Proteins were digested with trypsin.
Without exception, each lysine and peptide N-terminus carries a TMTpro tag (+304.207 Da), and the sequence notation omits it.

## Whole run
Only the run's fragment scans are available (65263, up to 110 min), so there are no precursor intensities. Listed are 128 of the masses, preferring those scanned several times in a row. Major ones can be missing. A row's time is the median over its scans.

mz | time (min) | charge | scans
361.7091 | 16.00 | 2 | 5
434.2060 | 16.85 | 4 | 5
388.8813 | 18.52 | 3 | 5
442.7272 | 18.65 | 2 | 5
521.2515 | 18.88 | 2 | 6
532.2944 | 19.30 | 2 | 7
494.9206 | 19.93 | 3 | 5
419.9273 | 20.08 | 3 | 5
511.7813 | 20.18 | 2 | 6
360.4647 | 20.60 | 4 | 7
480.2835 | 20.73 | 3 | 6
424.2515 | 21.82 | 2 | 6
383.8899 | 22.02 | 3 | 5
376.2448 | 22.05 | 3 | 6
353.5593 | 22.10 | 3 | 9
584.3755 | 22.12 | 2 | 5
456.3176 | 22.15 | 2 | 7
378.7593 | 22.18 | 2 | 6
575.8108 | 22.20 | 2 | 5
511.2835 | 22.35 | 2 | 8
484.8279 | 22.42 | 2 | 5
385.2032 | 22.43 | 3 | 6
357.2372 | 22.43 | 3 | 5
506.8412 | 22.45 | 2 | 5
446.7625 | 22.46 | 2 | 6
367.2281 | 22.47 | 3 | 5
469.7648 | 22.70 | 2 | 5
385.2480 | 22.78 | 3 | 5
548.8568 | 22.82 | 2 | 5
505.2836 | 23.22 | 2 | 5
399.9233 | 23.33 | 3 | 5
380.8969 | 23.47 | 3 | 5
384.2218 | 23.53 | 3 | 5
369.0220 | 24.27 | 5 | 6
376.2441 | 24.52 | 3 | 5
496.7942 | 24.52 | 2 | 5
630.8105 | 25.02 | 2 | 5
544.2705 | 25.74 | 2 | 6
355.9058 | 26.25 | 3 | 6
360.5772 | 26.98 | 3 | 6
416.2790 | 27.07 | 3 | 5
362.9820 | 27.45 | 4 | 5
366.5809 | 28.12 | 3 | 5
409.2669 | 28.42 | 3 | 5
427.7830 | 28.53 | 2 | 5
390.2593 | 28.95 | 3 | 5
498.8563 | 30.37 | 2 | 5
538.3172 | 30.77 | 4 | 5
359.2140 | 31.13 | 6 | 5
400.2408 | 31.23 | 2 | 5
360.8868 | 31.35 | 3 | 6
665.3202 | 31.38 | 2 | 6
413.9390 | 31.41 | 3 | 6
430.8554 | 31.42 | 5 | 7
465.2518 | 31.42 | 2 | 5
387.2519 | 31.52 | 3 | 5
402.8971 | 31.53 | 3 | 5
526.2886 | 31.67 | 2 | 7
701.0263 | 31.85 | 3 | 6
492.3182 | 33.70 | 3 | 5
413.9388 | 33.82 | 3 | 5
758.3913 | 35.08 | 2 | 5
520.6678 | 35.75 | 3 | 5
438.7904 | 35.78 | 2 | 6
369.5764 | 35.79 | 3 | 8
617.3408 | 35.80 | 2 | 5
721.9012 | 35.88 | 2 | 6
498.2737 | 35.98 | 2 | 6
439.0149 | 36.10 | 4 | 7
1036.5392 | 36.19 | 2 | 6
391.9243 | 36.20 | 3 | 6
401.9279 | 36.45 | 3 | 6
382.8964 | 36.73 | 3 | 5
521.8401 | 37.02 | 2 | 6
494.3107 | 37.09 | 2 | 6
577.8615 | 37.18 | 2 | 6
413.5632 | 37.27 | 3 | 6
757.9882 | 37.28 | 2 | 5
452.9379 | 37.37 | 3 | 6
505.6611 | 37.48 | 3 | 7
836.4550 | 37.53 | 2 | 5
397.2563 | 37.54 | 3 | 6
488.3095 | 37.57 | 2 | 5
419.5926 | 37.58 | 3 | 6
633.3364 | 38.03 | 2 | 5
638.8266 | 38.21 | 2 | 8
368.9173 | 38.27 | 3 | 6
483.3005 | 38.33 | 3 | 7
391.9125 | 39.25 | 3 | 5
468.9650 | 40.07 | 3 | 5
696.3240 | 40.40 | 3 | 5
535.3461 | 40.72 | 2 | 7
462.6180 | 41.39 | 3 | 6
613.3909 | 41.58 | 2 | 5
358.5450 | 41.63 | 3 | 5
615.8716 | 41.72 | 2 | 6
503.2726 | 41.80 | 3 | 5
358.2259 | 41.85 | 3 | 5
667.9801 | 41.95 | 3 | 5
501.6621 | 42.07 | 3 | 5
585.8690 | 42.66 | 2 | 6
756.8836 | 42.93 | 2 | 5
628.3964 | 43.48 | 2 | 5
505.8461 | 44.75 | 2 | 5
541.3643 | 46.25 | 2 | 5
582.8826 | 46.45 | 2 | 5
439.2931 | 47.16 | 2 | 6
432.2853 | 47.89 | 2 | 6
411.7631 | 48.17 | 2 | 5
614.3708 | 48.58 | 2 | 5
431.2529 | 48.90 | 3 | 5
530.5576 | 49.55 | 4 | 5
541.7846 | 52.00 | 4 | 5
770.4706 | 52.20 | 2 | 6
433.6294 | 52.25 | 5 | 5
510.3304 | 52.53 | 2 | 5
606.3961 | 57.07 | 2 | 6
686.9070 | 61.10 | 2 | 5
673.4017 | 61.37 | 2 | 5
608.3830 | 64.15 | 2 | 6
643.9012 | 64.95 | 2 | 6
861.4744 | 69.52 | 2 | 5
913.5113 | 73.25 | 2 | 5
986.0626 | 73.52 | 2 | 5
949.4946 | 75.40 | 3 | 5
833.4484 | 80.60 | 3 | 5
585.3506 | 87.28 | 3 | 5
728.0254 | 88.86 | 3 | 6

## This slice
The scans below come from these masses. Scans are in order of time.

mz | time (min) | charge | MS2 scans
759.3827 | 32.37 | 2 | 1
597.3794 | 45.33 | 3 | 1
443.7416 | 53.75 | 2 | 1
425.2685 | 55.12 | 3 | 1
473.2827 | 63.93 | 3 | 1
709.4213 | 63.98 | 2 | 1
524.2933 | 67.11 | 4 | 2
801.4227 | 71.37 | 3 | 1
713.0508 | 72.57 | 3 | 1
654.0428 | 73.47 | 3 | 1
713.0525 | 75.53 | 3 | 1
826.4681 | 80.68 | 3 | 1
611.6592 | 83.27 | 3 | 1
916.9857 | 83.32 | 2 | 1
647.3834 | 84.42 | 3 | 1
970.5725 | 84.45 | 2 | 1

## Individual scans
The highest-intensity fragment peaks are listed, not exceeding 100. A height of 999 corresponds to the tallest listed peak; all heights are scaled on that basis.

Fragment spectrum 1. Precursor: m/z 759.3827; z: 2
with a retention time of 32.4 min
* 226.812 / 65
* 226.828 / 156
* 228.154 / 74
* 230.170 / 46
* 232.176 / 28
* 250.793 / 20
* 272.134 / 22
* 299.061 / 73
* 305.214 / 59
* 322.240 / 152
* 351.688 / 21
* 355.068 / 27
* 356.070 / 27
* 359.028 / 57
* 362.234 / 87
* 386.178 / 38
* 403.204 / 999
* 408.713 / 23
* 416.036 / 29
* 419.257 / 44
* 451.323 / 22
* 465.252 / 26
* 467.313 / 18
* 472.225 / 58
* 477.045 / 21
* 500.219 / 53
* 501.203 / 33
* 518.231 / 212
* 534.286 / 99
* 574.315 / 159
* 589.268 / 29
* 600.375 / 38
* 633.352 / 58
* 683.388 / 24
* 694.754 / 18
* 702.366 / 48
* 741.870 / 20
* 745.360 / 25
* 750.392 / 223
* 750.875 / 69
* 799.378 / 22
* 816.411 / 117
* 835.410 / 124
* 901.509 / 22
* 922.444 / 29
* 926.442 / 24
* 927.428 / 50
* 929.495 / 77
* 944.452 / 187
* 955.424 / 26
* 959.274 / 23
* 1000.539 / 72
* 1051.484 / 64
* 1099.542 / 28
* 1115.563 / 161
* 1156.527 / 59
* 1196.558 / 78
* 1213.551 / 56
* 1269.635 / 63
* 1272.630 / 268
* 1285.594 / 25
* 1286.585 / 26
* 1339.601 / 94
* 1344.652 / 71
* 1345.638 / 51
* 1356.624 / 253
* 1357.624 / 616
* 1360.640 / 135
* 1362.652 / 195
Top candidate: GPDQNLAN[Deamidated]GGNR (99%)
Identified fragments: {"272.134": "y2-NH3", "305.214": "intact tag", "362.234": "b1", "386.178": "y4-NH3", "403.204": "y4", "501.203": "y5-NH3", "518.231": "y5", "574.315": "b3", "589.268": "y6", "702.366": "b4", "750.875": "prec-NH3++", "816.411": "b5", "901.509": "a6", "927.428": "y9-NH3", "929.495": "b6", "944.452": "y9", "1000.539": "b7", "1115.563": "b8", "1156.527": "y11"}

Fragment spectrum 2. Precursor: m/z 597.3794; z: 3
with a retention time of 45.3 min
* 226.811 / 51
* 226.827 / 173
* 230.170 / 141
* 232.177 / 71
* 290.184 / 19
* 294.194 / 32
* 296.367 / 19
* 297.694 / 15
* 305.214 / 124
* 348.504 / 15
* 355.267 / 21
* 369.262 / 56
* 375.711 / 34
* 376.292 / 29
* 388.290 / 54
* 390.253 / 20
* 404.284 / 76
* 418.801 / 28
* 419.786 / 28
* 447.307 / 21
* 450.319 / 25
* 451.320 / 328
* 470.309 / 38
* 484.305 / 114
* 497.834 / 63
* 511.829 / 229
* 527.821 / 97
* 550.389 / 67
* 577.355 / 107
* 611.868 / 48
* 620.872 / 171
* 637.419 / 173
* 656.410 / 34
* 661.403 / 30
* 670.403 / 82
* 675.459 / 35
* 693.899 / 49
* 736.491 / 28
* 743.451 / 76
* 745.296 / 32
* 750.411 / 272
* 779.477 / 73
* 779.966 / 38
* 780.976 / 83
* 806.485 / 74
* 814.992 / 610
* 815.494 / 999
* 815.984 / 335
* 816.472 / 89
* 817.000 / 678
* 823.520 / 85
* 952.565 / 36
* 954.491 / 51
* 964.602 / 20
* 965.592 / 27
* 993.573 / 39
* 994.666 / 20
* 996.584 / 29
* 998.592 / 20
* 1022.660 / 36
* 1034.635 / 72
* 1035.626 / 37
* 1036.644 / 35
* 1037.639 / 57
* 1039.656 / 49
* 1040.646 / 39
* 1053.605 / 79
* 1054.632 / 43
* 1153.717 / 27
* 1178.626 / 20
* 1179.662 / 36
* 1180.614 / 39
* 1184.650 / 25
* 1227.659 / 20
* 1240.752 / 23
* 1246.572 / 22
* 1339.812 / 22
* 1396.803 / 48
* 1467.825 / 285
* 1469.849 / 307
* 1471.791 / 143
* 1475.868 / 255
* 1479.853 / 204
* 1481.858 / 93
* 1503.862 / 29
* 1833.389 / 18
Top candidate: KTESVSVK (99%)
Identified fragments: {"305.214": "intact tag", "369.262": "b1++", "419.786": "b2++", "451.320": "y1", "484.305": "b3++", "527.821": "b4++", "550.389": "y2", "577.355": "b5++", "611.868": "b6-H2O++", "620.872": "b6++", "637.419": "y3", "661.403": "b7-H2O++", "670.403": "b7++", "736.491": "y4", "806.485": "y5-NH3", "823.520": "y5", "952.565": "y6", "1036.644": "b4-H2O", "1053.605": "y7", "1054.632": "b4", "1153.717": "b5", "1240.752": "b6", "1339.812": "b7"}

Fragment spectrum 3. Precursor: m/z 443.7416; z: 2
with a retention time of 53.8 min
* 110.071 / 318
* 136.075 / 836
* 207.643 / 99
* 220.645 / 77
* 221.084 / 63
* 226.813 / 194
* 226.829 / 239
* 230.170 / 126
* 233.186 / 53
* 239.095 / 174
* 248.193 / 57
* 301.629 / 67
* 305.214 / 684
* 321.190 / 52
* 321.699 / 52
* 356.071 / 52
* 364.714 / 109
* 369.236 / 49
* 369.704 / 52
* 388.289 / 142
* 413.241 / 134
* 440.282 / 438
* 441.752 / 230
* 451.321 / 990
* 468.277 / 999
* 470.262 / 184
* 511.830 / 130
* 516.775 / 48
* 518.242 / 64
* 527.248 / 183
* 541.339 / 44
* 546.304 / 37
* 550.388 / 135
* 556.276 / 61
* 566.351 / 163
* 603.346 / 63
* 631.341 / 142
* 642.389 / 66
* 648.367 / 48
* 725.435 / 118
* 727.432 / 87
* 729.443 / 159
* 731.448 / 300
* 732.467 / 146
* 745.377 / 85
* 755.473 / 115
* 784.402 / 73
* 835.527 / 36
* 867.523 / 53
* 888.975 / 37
Top candidate: unassigned

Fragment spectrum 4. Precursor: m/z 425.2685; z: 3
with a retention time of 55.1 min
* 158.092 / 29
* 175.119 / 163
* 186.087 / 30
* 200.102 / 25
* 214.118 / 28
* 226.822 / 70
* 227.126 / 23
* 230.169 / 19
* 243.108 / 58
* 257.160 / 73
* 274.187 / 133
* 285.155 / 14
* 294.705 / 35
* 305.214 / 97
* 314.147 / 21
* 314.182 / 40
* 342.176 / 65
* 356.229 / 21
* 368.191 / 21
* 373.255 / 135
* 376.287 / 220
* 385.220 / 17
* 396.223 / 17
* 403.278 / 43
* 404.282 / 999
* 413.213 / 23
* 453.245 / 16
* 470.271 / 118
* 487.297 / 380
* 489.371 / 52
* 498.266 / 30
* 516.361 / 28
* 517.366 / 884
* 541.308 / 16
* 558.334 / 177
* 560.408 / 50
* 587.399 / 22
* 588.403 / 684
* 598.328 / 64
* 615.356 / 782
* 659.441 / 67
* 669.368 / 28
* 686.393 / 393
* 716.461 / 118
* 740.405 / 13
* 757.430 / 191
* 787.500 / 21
Top candidate: VIAAGANVVR (99%)
Identified fragments: {"158.092": "y1-NH3", "175.119": "y1", "186.087": "AN internal", "200.102": "AAG internal", "214.118": "NV internal", "243.108": "GAN internal", "257.160": "y2-NH3", "274.187": "y2", "285.155": "ANV internal", "305.214": "intact tag", "314.147": "AGAN internal", "342.176": "GANV internal", "356.229": "y3-NH3", "373.255": "y3", "376.287": "a1", "404.282": "b1", "470.271": "y4-NH3", "487.297": "y4", "489.371": "a2", "517.366": "b2", "541.308": "y5-NH3", "558.334": "y5", "560.408": "a3", "588.403": "b3", "598.328": "y6-NH3", "615.356": "y6", "659.441": "b4", "669.368": "y7-NH3", "686.393": "y7", "716.461": "b5", "740.405": "y8-NH3", "757.430": "y8", "787.500": "b6"}

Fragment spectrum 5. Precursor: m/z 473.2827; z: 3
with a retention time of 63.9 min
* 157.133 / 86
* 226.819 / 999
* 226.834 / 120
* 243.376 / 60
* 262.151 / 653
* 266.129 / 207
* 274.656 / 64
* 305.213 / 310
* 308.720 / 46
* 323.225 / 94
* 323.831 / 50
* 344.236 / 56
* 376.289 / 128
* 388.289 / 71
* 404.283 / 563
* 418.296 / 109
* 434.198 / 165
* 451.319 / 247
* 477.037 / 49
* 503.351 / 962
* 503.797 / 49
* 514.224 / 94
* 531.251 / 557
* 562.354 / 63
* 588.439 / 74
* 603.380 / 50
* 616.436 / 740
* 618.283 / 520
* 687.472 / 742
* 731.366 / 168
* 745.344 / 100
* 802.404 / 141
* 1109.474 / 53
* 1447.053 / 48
Top candidate: VVIAISPGDSR (99%)
Identified fragments: {"262.151": "y2", "266.129": "y5++", "305.213": "intact tag", "376.289": "a1", "404.283": "b1", "434.198": "y4", "503.351": "b2", "514.224": "y5-NH3", "531.251": "y5", "588.439": "a3", "616.436": "b3", "618.283": "y6", "687.472": "b4", "731.366": "y7", "802.404": "y8"}

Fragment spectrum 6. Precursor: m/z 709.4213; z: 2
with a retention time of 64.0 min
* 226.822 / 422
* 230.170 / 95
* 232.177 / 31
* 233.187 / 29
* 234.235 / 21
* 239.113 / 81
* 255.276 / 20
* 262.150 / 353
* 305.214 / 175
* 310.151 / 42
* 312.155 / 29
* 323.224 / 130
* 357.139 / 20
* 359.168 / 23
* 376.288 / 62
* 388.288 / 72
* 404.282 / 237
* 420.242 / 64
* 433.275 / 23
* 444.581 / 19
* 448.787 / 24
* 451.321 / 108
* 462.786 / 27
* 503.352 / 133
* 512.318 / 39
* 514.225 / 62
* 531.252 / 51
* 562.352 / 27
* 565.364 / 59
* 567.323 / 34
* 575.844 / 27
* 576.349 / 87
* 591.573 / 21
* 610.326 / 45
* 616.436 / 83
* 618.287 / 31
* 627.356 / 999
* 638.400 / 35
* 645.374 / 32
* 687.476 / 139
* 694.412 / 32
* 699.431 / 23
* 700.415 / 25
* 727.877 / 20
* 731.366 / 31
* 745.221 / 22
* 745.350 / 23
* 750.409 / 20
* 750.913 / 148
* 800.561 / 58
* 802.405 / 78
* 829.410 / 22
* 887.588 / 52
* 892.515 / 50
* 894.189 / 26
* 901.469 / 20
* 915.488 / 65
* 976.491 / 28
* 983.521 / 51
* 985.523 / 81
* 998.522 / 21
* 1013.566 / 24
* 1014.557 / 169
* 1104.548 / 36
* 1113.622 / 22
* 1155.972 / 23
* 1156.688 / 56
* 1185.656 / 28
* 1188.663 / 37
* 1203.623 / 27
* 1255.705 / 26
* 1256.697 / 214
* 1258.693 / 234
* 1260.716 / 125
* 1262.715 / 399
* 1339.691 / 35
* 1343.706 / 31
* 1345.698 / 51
Same neutral mass as scan 5, in a different charge state and at about the same time. Shared peaks include that scan's b2, b3, b4, y2, y5, y6, y7 and y8.
Top candidate: VVIAISPGDSR (99%)
Identified fragments: {"262.150": "y2", "305.214": "intact tag", "357.139": "SPGD internal", "359.168": "y3-H2O", "376.288": "a1", "404.282": "b1", "503.352": "b2", "514.225": "y5-NH3", "531.252": "y5", "616.436": "b3", "618.287": "y6", "687.476": "b4", "700.415": "prec-H2O++", "731.366": "y7", "800.561": "b5", "802.405": "y8", "887.588": "b6", "915.488": "y9", "1014.557": "y10", "1156.688": "b9"}

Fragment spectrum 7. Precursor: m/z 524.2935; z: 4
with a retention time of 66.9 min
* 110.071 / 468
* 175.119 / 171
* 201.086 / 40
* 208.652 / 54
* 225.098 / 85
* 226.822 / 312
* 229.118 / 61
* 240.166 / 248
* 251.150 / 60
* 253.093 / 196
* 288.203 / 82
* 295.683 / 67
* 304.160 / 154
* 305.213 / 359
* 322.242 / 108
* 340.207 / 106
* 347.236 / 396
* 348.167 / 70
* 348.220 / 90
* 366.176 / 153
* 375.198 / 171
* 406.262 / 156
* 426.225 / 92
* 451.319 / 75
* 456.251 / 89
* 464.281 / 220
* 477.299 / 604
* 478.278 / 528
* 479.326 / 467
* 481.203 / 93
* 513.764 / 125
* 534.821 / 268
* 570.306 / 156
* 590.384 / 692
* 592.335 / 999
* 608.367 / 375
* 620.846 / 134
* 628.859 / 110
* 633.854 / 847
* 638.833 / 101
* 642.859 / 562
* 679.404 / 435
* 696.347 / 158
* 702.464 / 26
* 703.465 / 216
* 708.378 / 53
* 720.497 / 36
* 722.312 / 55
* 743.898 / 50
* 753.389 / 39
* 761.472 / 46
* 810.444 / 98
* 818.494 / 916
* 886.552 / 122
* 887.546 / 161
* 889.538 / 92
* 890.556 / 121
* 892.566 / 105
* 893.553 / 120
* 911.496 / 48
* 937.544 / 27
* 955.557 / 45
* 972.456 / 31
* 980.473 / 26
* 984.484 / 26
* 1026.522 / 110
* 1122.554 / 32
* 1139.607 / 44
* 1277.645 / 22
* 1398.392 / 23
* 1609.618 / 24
Top candidate: unassigned

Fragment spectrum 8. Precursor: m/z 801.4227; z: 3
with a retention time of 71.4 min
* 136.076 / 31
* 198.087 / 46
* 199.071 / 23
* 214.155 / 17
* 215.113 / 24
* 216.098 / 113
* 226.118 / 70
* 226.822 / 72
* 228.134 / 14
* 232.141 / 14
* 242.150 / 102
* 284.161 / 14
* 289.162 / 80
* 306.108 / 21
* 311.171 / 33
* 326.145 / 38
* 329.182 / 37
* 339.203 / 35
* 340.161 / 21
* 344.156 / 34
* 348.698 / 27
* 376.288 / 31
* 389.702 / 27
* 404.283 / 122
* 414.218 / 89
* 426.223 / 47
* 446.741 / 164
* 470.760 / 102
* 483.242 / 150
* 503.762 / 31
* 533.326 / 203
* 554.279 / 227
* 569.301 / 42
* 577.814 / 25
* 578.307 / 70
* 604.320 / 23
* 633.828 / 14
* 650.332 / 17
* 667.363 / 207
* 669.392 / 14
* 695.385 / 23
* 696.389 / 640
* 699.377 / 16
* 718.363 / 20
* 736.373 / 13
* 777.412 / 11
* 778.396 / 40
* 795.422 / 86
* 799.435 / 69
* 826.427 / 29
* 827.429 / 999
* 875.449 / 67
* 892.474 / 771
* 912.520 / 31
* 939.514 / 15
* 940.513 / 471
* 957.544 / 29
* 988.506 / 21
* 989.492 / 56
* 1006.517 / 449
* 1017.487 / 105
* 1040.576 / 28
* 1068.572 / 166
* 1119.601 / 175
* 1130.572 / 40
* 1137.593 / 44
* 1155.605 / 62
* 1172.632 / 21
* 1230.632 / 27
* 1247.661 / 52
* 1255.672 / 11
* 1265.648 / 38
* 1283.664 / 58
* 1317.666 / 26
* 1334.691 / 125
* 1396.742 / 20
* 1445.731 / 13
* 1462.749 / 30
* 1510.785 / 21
Top candidate: VEYMLQSQINPQLAGHGGR (99%)
Identified fragments: {"136.076": "imm. Y", "198.087": "QS-H2O internal", "214.155": "LQ-CO internal", "215.113": "y2-NH3", "216.098": "QS internal", "226.118": "PQ internal", "228.134": "IN internal", "232.141": "y2", "242.150": "LQ internal", "289.162": "y3", "311.171": "LQS-H2O internal", "326.145": "QSQ-H2O internal", "329.182": "LQS internal", "339.203": "PQL internal", "340.161": "NPQ internal", "344.156": "QSQ internal", "376.288": "a1", "389.702": "y8-NH3++", "404.283": "b1", "426.223": "y4", "446.741": "y9++", "483.242": "y5", "503.762": "y10++", "533.326": "b2", "554.279": "y6", "604.320": "PQLAGH internal", "650.332": "y7-NH3", "667.363": "y7", "696.389": "b3", "778.396": "y8-NH3", "795.422": "y8", "799.435": "a4", "827.429": "b4", "875.449": "y9-NH3", "892.474": "y9", "912.520": "a5", "940.513": "b5", "989.492": "y10-NH3", "1006.517": "y10", "1040.576": "a6", "1068.572": "b6", "1119.601": "y11", "1137.593": "b7-H2O", "1155.605": "b7", "1230.632": "y12-NH3", "1247.661": "y12", "1255.672": "a8", "1265.648": "b8-H2O", "1283.664": "b8", "1317.666": "y13-NH3", "1334.691": "y13", "1396.742": "b9", "1445.731": "y14-NH3", "1462.749": "y14", "1510.785": "b10"}

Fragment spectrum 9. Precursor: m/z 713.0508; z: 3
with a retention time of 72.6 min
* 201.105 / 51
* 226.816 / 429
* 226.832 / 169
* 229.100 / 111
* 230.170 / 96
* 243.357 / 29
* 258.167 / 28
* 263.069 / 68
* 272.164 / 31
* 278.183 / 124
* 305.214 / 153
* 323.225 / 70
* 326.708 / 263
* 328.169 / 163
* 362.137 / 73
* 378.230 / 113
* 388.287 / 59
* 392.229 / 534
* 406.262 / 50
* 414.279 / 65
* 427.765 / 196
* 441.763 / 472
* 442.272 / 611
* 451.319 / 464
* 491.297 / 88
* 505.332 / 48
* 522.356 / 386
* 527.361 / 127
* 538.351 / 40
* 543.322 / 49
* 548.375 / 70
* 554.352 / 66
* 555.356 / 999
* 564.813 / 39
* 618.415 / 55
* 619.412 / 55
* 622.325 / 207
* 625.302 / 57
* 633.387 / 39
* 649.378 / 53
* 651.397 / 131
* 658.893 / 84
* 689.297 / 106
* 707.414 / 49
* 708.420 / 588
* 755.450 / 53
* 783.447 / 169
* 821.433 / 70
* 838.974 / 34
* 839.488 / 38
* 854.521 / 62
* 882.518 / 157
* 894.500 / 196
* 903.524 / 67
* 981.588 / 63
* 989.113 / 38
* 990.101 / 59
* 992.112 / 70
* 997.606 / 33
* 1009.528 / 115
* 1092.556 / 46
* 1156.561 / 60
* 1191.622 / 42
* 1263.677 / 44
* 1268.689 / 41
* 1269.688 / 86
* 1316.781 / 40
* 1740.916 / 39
Top candidate: HIPMVVM[Oxidation]DWGEAK (99%)
Identified fragments: {"201.105": "PM-CO internal", "229.100": "PM internal", "263.069": "M[Oxidation]D internal", "278.183": "b2++", "305.214": "intact tag", "326.708": "b3++", "328.169": "PMV internal", "362.137": "VM[Oxidation]D internal", "392.229": "b4++", "414.279": "a1", "441.763": "b5++", "442.272": "b1", "451.319": "y1", "491.297": "b6++", "505.332": "y2-NH3", "522.356": "y2", "527.361": "a2", "555.356": "b2", "564.813": "b7++", "622.325": "b8++", "633.387": "y3-H2O", "651.397": "y3", "689.297": "PMVVM[Oxidation]D internal", "708.420": "y4", "755.450": "a4", "783.447": "b4", "854.521": "a5", "882.518": "b5", "894.500": "y5", "981.588": "b6", "1009.528": "y6", "1092.556": "y7-CH4SO", "1156.561": "y7"}

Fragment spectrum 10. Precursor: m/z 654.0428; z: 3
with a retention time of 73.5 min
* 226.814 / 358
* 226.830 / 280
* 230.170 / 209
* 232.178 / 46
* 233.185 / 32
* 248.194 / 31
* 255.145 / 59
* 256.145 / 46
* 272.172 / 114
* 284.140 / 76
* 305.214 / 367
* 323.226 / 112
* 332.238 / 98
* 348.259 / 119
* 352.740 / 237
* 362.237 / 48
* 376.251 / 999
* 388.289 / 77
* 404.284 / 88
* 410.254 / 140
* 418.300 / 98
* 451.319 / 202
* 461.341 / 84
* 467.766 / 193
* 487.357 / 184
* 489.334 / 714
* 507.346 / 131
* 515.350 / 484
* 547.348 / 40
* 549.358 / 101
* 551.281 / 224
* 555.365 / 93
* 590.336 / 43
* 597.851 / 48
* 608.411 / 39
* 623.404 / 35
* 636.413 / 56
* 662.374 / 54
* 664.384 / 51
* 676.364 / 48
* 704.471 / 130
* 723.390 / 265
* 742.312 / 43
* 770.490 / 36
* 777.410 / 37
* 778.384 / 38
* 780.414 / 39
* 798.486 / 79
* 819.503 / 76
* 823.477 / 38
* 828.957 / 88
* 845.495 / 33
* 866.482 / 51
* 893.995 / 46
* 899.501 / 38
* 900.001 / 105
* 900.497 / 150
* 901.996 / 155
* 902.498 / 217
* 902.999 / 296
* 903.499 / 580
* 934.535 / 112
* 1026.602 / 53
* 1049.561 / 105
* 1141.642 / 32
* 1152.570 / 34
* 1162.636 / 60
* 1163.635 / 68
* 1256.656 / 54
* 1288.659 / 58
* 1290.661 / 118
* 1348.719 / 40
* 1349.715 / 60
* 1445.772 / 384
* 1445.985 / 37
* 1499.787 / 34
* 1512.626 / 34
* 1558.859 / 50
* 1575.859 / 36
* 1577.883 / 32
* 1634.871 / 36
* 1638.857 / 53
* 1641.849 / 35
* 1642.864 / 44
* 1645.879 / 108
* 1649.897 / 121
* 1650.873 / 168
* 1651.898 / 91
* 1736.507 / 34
Top candidate: PLPWIDDDKPR (99%)
Identified fragments: {"255.145": "y2-NH3", "272.172": "y2", "305.214": "intact tag", "352.740": "y3++", "410.254": "y4++", "467.766": "y5++", "487.357": "a2", "515.350": "b2", "704.471": "y3", "723.390": "y9++", "770.490": "a4", "798.486": "b4", "819.503": "y4", "934.535": "y5", "1026.602": "b6", "1049.561": "y6", "1141.642": "b7", "1162.636": "y7", "1163.635": "y7 isotope", "1256.656": "b8", "1348.719": "y8", "1349.715": "y8 isotope", "1445.772": "y9", "1558.859": "y10"}

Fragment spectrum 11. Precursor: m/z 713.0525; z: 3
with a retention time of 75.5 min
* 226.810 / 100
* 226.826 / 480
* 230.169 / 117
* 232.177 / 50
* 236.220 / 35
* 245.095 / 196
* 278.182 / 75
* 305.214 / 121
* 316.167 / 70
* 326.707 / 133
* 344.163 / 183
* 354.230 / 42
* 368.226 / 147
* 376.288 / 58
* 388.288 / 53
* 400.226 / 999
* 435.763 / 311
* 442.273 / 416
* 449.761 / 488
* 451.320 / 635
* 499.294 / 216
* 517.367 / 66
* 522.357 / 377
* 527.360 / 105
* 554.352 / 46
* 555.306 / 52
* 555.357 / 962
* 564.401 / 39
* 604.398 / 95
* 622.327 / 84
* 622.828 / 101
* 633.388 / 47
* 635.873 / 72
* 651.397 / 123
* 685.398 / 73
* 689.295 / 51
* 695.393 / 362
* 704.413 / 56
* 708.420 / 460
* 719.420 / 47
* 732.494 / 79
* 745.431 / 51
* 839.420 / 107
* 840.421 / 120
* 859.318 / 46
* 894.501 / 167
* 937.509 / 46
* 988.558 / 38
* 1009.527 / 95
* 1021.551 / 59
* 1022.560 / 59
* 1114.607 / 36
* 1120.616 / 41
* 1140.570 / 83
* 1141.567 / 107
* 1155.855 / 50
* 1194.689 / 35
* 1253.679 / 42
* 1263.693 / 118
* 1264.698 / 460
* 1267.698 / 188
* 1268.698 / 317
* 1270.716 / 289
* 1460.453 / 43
The same precursor as scan 9, but 3 min later. A modification may sit on another residue here, which would move the fragments between the two sites. Shared peaks include that scan's b3++, b8++, y1, y2, y3, y4, y5 and y6.
Top candidate: HIPM[Oxidation]VVMDWGEAK (99%)
Identified fragments: {"245.095": "PM[Oxidation] internal", "278.182": "b2++", "305.214": "intact tag", "326.707": "b3++", "344.163": "PM[Oxidation]V internal", "400.226": "b4++", "442.273": "b1", "449.761": "b5++", "451.320": "y1", "499.294": "b6++", "522.357": "y2", "527.360": "a2", "555.357": "b2", "622.327": "b8++", "622.828": "b8++ isotope", "633.388": "y3-H2O", "651.397": "y3", "689.295": "PM[Oxidation]VVMD internal", "708.420": "y4", "894.501": "y5", "1009.527": "y6", "1140.570": "y7", "1141.567": "y7 isotope"}

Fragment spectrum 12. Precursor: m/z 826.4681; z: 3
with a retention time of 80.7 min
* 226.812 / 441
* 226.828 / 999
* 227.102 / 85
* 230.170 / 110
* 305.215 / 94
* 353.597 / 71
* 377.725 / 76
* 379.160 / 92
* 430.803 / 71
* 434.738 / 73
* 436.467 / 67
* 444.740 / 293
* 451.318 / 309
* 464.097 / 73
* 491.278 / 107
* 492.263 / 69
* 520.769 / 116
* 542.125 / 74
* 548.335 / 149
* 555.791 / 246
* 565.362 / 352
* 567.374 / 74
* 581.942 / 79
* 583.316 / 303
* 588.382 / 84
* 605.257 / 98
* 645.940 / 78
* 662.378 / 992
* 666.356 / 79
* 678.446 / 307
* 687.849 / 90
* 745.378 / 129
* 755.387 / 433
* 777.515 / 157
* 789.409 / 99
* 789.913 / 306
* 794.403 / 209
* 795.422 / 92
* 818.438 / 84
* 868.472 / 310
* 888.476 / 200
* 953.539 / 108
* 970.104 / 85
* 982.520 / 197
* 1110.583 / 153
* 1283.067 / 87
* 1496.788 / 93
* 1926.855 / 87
Top candidate: GETYLNQYTNVIVINK (99%)
Identified fragments: {"305.215": "intact tag", "379.160": "YTN internal", "451.318": "y1", "491.278": "b2", "548.335": "y2-NH3", "565.362": "y2", "678.446": "y3", "755.387": "b4", "777.515": "y4", "868.472": "b5", "982.520": "b6", "1110.583": "b7"}

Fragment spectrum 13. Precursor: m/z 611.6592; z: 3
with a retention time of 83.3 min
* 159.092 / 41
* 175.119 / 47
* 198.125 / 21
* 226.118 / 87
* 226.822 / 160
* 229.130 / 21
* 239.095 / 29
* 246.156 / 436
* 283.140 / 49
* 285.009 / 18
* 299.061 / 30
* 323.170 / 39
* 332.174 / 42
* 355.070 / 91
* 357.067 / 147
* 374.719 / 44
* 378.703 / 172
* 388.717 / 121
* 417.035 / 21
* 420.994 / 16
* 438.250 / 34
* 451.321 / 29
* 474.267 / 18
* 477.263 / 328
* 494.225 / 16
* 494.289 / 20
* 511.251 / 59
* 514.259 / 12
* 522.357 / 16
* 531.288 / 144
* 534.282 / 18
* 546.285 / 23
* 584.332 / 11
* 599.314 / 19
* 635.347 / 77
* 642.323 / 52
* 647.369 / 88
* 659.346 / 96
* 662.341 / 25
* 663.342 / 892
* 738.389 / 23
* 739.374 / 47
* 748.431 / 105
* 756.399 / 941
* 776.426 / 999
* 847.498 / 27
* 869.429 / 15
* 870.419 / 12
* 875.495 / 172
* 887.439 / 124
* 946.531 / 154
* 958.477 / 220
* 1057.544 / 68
Top candidate: GDWLVAMPQGLDAR (99%)
Identified fragments: {"159.092": "imm. W", "175.119": "y1", "198.125": "PQ-CO internal", "226.118": "PQ internal", "229.130": "y2-NH3", "246.156": "y2", "283.140": "PQG internal", "378.703": "y7++", "474.267": "y4", "477.263": "b2", "511.251": "PQGLD internal", "514.259": "y5-NH3", "531.288": "y5", "635.347": "a3", "642.323": "y6-NH3", "659.346": "y6", "663.342": "b3", "738.389": "y7-H2O", "739.374": "y7-NH3", "748.431": "a4", "756.399": "y7", "776.426": "b4", "847.498": "a5", "869.429": "y8-H2O", "870.419": "y8-NH3", "875.495": "b5", "887.439": "y8", "946.531": "b6", "958.477": "y9", "1057.544": "y10"}

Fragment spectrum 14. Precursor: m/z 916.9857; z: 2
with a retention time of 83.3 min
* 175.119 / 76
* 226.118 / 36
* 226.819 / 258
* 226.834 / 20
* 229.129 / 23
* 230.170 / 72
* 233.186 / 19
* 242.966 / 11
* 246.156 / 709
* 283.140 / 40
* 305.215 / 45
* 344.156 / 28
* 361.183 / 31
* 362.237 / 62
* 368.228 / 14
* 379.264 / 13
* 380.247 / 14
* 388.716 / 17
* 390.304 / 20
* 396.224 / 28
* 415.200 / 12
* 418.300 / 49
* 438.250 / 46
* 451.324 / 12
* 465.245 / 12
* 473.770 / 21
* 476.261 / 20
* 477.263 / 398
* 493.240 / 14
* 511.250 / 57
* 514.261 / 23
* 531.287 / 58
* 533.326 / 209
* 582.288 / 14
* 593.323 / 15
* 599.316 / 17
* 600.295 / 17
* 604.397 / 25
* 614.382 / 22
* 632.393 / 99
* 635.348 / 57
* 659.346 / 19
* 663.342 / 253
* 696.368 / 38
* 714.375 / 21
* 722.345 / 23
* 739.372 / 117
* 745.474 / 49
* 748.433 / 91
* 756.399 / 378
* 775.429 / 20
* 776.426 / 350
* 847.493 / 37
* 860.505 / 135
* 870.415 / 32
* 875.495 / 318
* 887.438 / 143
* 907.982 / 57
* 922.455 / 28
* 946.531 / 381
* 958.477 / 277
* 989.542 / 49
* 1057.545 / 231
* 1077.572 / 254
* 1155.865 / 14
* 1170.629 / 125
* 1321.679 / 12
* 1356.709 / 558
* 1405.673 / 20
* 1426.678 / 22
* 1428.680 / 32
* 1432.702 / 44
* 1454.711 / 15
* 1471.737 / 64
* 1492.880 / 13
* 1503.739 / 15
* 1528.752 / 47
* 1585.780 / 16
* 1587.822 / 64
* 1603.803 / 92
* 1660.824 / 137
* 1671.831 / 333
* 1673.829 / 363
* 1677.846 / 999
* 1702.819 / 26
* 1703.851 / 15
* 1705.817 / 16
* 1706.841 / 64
The same neutral mass as scan 13, in a different charge state and at about the same time. Shared peaks include scan 13's y1, y2, y5, y6, y7, y8, y9 and y10.
Top candidate: GDWLVAMPQGLDAR (99%)
Identified fragments: {"175.119": "y1", "226.118": "PQ internal", "229.129": "y2-NH3", "246.156": "y2", "283.140": "PQG internal", "305.215": "intact tag", "344.156": "y3-NH3", "361.183": "y3", "362.237": "b1", "396.224": "PQGL internal", "415.200": "DWL internal", "477.263": "b2", "511.250": "PQGLD internal", "514.261": "y5-NH3", "531.287": "y5", "582.288": "PQGLDA internal", "635.348": "a3", "659.346": "y6", "663.342": "b3", "739.372": "y7-NH3", "748.433": "a4", "756.399": "y7", "776.426": "b4", "847.493": "a5", "870.415": "y8-NH3", "875.495": "b5", "887.438": "y8", "907.982": "prec-H2O++", "946.531": "b6", "958.477": "y9", "1057.545": "y10", "1077.572": "b7", "1170.629": "y11", "1356.709": "y12", "1454.711": "y13-NH3", "1471.737": "y13", "1587.822": "b12"}

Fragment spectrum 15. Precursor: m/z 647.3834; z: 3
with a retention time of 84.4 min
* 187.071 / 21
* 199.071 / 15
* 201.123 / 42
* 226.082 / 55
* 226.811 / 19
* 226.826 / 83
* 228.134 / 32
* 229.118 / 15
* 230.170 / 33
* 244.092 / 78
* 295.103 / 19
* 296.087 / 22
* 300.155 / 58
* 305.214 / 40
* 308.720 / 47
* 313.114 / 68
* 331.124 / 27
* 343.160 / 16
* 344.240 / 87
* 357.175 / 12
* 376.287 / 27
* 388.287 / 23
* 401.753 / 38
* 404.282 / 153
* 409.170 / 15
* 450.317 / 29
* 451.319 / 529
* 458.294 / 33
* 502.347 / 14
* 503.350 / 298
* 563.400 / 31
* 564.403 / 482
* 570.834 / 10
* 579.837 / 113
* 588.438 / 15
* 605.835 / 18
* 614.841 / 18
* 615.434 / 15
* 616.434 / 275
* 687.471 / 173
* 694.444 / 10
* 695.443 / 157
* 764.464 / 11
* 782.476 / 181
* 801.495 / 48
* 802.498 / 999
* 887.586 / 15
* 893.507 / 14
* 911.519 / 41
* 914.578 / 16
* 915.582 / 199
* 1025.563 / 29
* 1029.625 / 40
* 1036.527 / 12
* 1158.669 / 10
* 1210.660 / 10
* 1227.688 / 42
Top candidate: VVLADINESMLK (99%)
Identified fragments: {"187.071": "AD internal", "201.123": "DI-CO internal", "226.082": "NE-H2O internal", "228.134": "IN internal", "229.118": "DI internal", "244.092": "NE internal", "300.155": "LAD internal", "305.214": "intact tag", "313.114": "NES-H2O internal", "331.124": "NES internal", "343.160": "DIN internal", "357.175": "INE internal", "376.287": "a1", "404.282": "b1", "451.319": "y1", "503.350": "b2", "564.403": "y2", "588.438": "a3", "616.434": "b3", "687.471": "b4", "695.443": "y3", "764.464": "y4-H2O", "782.476": "y4", "802.498": "b5", "887.586": "a6", "893.507": "y5-H2O", "911.519": "y5", "915.582": "b6", "1025.563": "y6", "1029.625": "b7", "1158.669": "b8", "1227.688": "b9-H2O"}

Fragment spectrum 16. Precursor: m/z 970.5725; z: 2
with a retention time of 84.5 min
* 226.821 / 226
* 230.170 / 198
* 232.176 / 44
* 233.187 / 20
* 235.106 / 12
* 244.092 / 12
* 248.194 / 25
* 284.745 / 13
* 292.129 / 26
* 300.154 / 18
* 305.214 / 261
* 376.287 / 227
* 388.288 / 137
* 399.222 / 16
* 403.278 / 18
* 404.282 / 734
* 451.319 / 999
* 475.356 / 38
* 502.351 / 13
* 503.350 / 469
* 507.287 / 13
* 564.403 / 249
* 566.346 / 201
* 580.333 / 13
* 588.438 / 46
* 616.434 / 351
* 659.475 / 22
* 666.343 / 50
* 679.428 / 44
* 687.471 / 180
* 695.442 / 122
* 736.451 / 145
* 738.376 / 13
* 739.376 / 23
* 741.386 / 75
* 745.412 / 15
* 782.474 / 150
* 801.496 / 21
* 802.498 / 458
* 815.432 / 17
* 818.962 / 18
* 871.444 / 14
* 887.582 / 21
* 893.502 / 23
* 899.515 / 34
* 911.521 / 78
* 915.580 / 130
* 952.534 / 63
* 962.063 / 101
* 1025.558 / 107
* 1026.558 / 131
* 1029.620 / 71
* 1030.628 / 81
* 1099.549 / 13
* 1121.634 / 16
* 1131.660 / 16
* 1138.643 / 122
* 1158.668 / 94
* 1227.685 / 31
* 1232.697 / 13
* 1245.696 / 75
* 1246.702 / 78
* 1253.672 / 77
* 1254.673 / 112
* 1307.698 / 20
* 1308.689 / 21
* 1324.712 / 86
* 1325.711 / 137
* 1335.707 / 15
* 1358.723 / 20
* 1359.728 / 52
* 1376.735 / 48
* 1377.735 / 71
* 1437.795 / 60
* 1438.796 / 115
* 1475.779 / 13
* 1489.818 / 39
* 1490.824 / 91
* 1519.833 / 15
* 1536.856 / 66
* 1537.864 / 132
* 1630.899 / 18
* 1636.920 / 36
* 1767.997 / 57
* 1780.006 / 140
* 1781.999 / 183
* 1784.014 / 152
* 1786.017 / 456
The same neutral mass as scan 15, in a different charge state and at about the same time. The peaks in common include scan 15's b7, b8, y1, y2, y3, y4, y5 and y6.
Top candidate: VVLADINESMLK (99%)
Identified fragments: {"244.092": "NE internal", "300.154": "LAD internal", "305.214": "intact tag", "376.287": "a1", "399.222": "VLAD internal", "404.282": "b1", "451.319": "y1", "475.356": "a2", "503.350": "b2", "564.403": "y2", "588.438": "a3", "616.434": "b3", "659.475": "a4", "687.471": "b4", "695.442": "y3", "782.474": "y4", "802.498": "b5", "887.582": "a6", "893.502": "y5-H2O", "911.521": "y5", "915.580": "b6", "962.063": "prec-NH3++", "1025.558": "y6", "1026.558": "y6 isotope", "1029.620": "b7", "1030.628": "b7 isotope", "1138.643": "y7", "1158.668": "b8", "1227.685": "b9-H2O", "1245.696": "b9", "1246.702": "b9 isotope", "1253.672": "y8", "1254.673": "y8 isotope", "1324.712": "y9", "1325.711": "y9 isotope", "1358.723": "b10-H2O", "1376.735": "b10", "1377.735": "b10 isotope", "1437.795": "y10", "1489.818": "b11", "1519.833": "y11-NH3", "1536.856": "y11"}

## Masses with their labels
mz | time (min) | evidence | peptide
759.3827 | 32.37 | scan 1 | GPDQNLAN[Deamidated]GGNR
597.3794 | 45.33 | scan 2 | KTESVSVK
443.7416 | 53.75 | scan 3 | unknown
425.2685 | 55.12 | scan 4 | VIAAGANVVR
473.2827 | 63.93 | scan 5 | VVIAISPGDSR
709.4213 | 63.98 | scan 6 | VVIAISPGDSR
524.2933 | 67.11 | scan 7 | unknown
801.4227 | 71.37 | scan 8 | VEYMLQSQINPQLAGHGGR
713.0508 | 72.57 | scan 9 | HIPMVVM[Oxidation]DWGEAK
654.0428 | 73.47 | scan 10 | PLPWIDDDKPR
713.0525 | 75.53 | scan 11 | HIPM[Oxidation]VVMDWGEAK
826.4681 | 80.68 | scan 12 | GETYLNQYTNVIVINK
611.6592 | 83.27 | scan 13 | GDWLVAMPQGLDAR
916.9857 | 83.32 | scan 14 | GDWLVAMPQGLDAR
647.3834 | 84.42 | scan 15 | VVLADINESMLK
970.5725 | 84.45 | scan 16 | VVLADINESMLK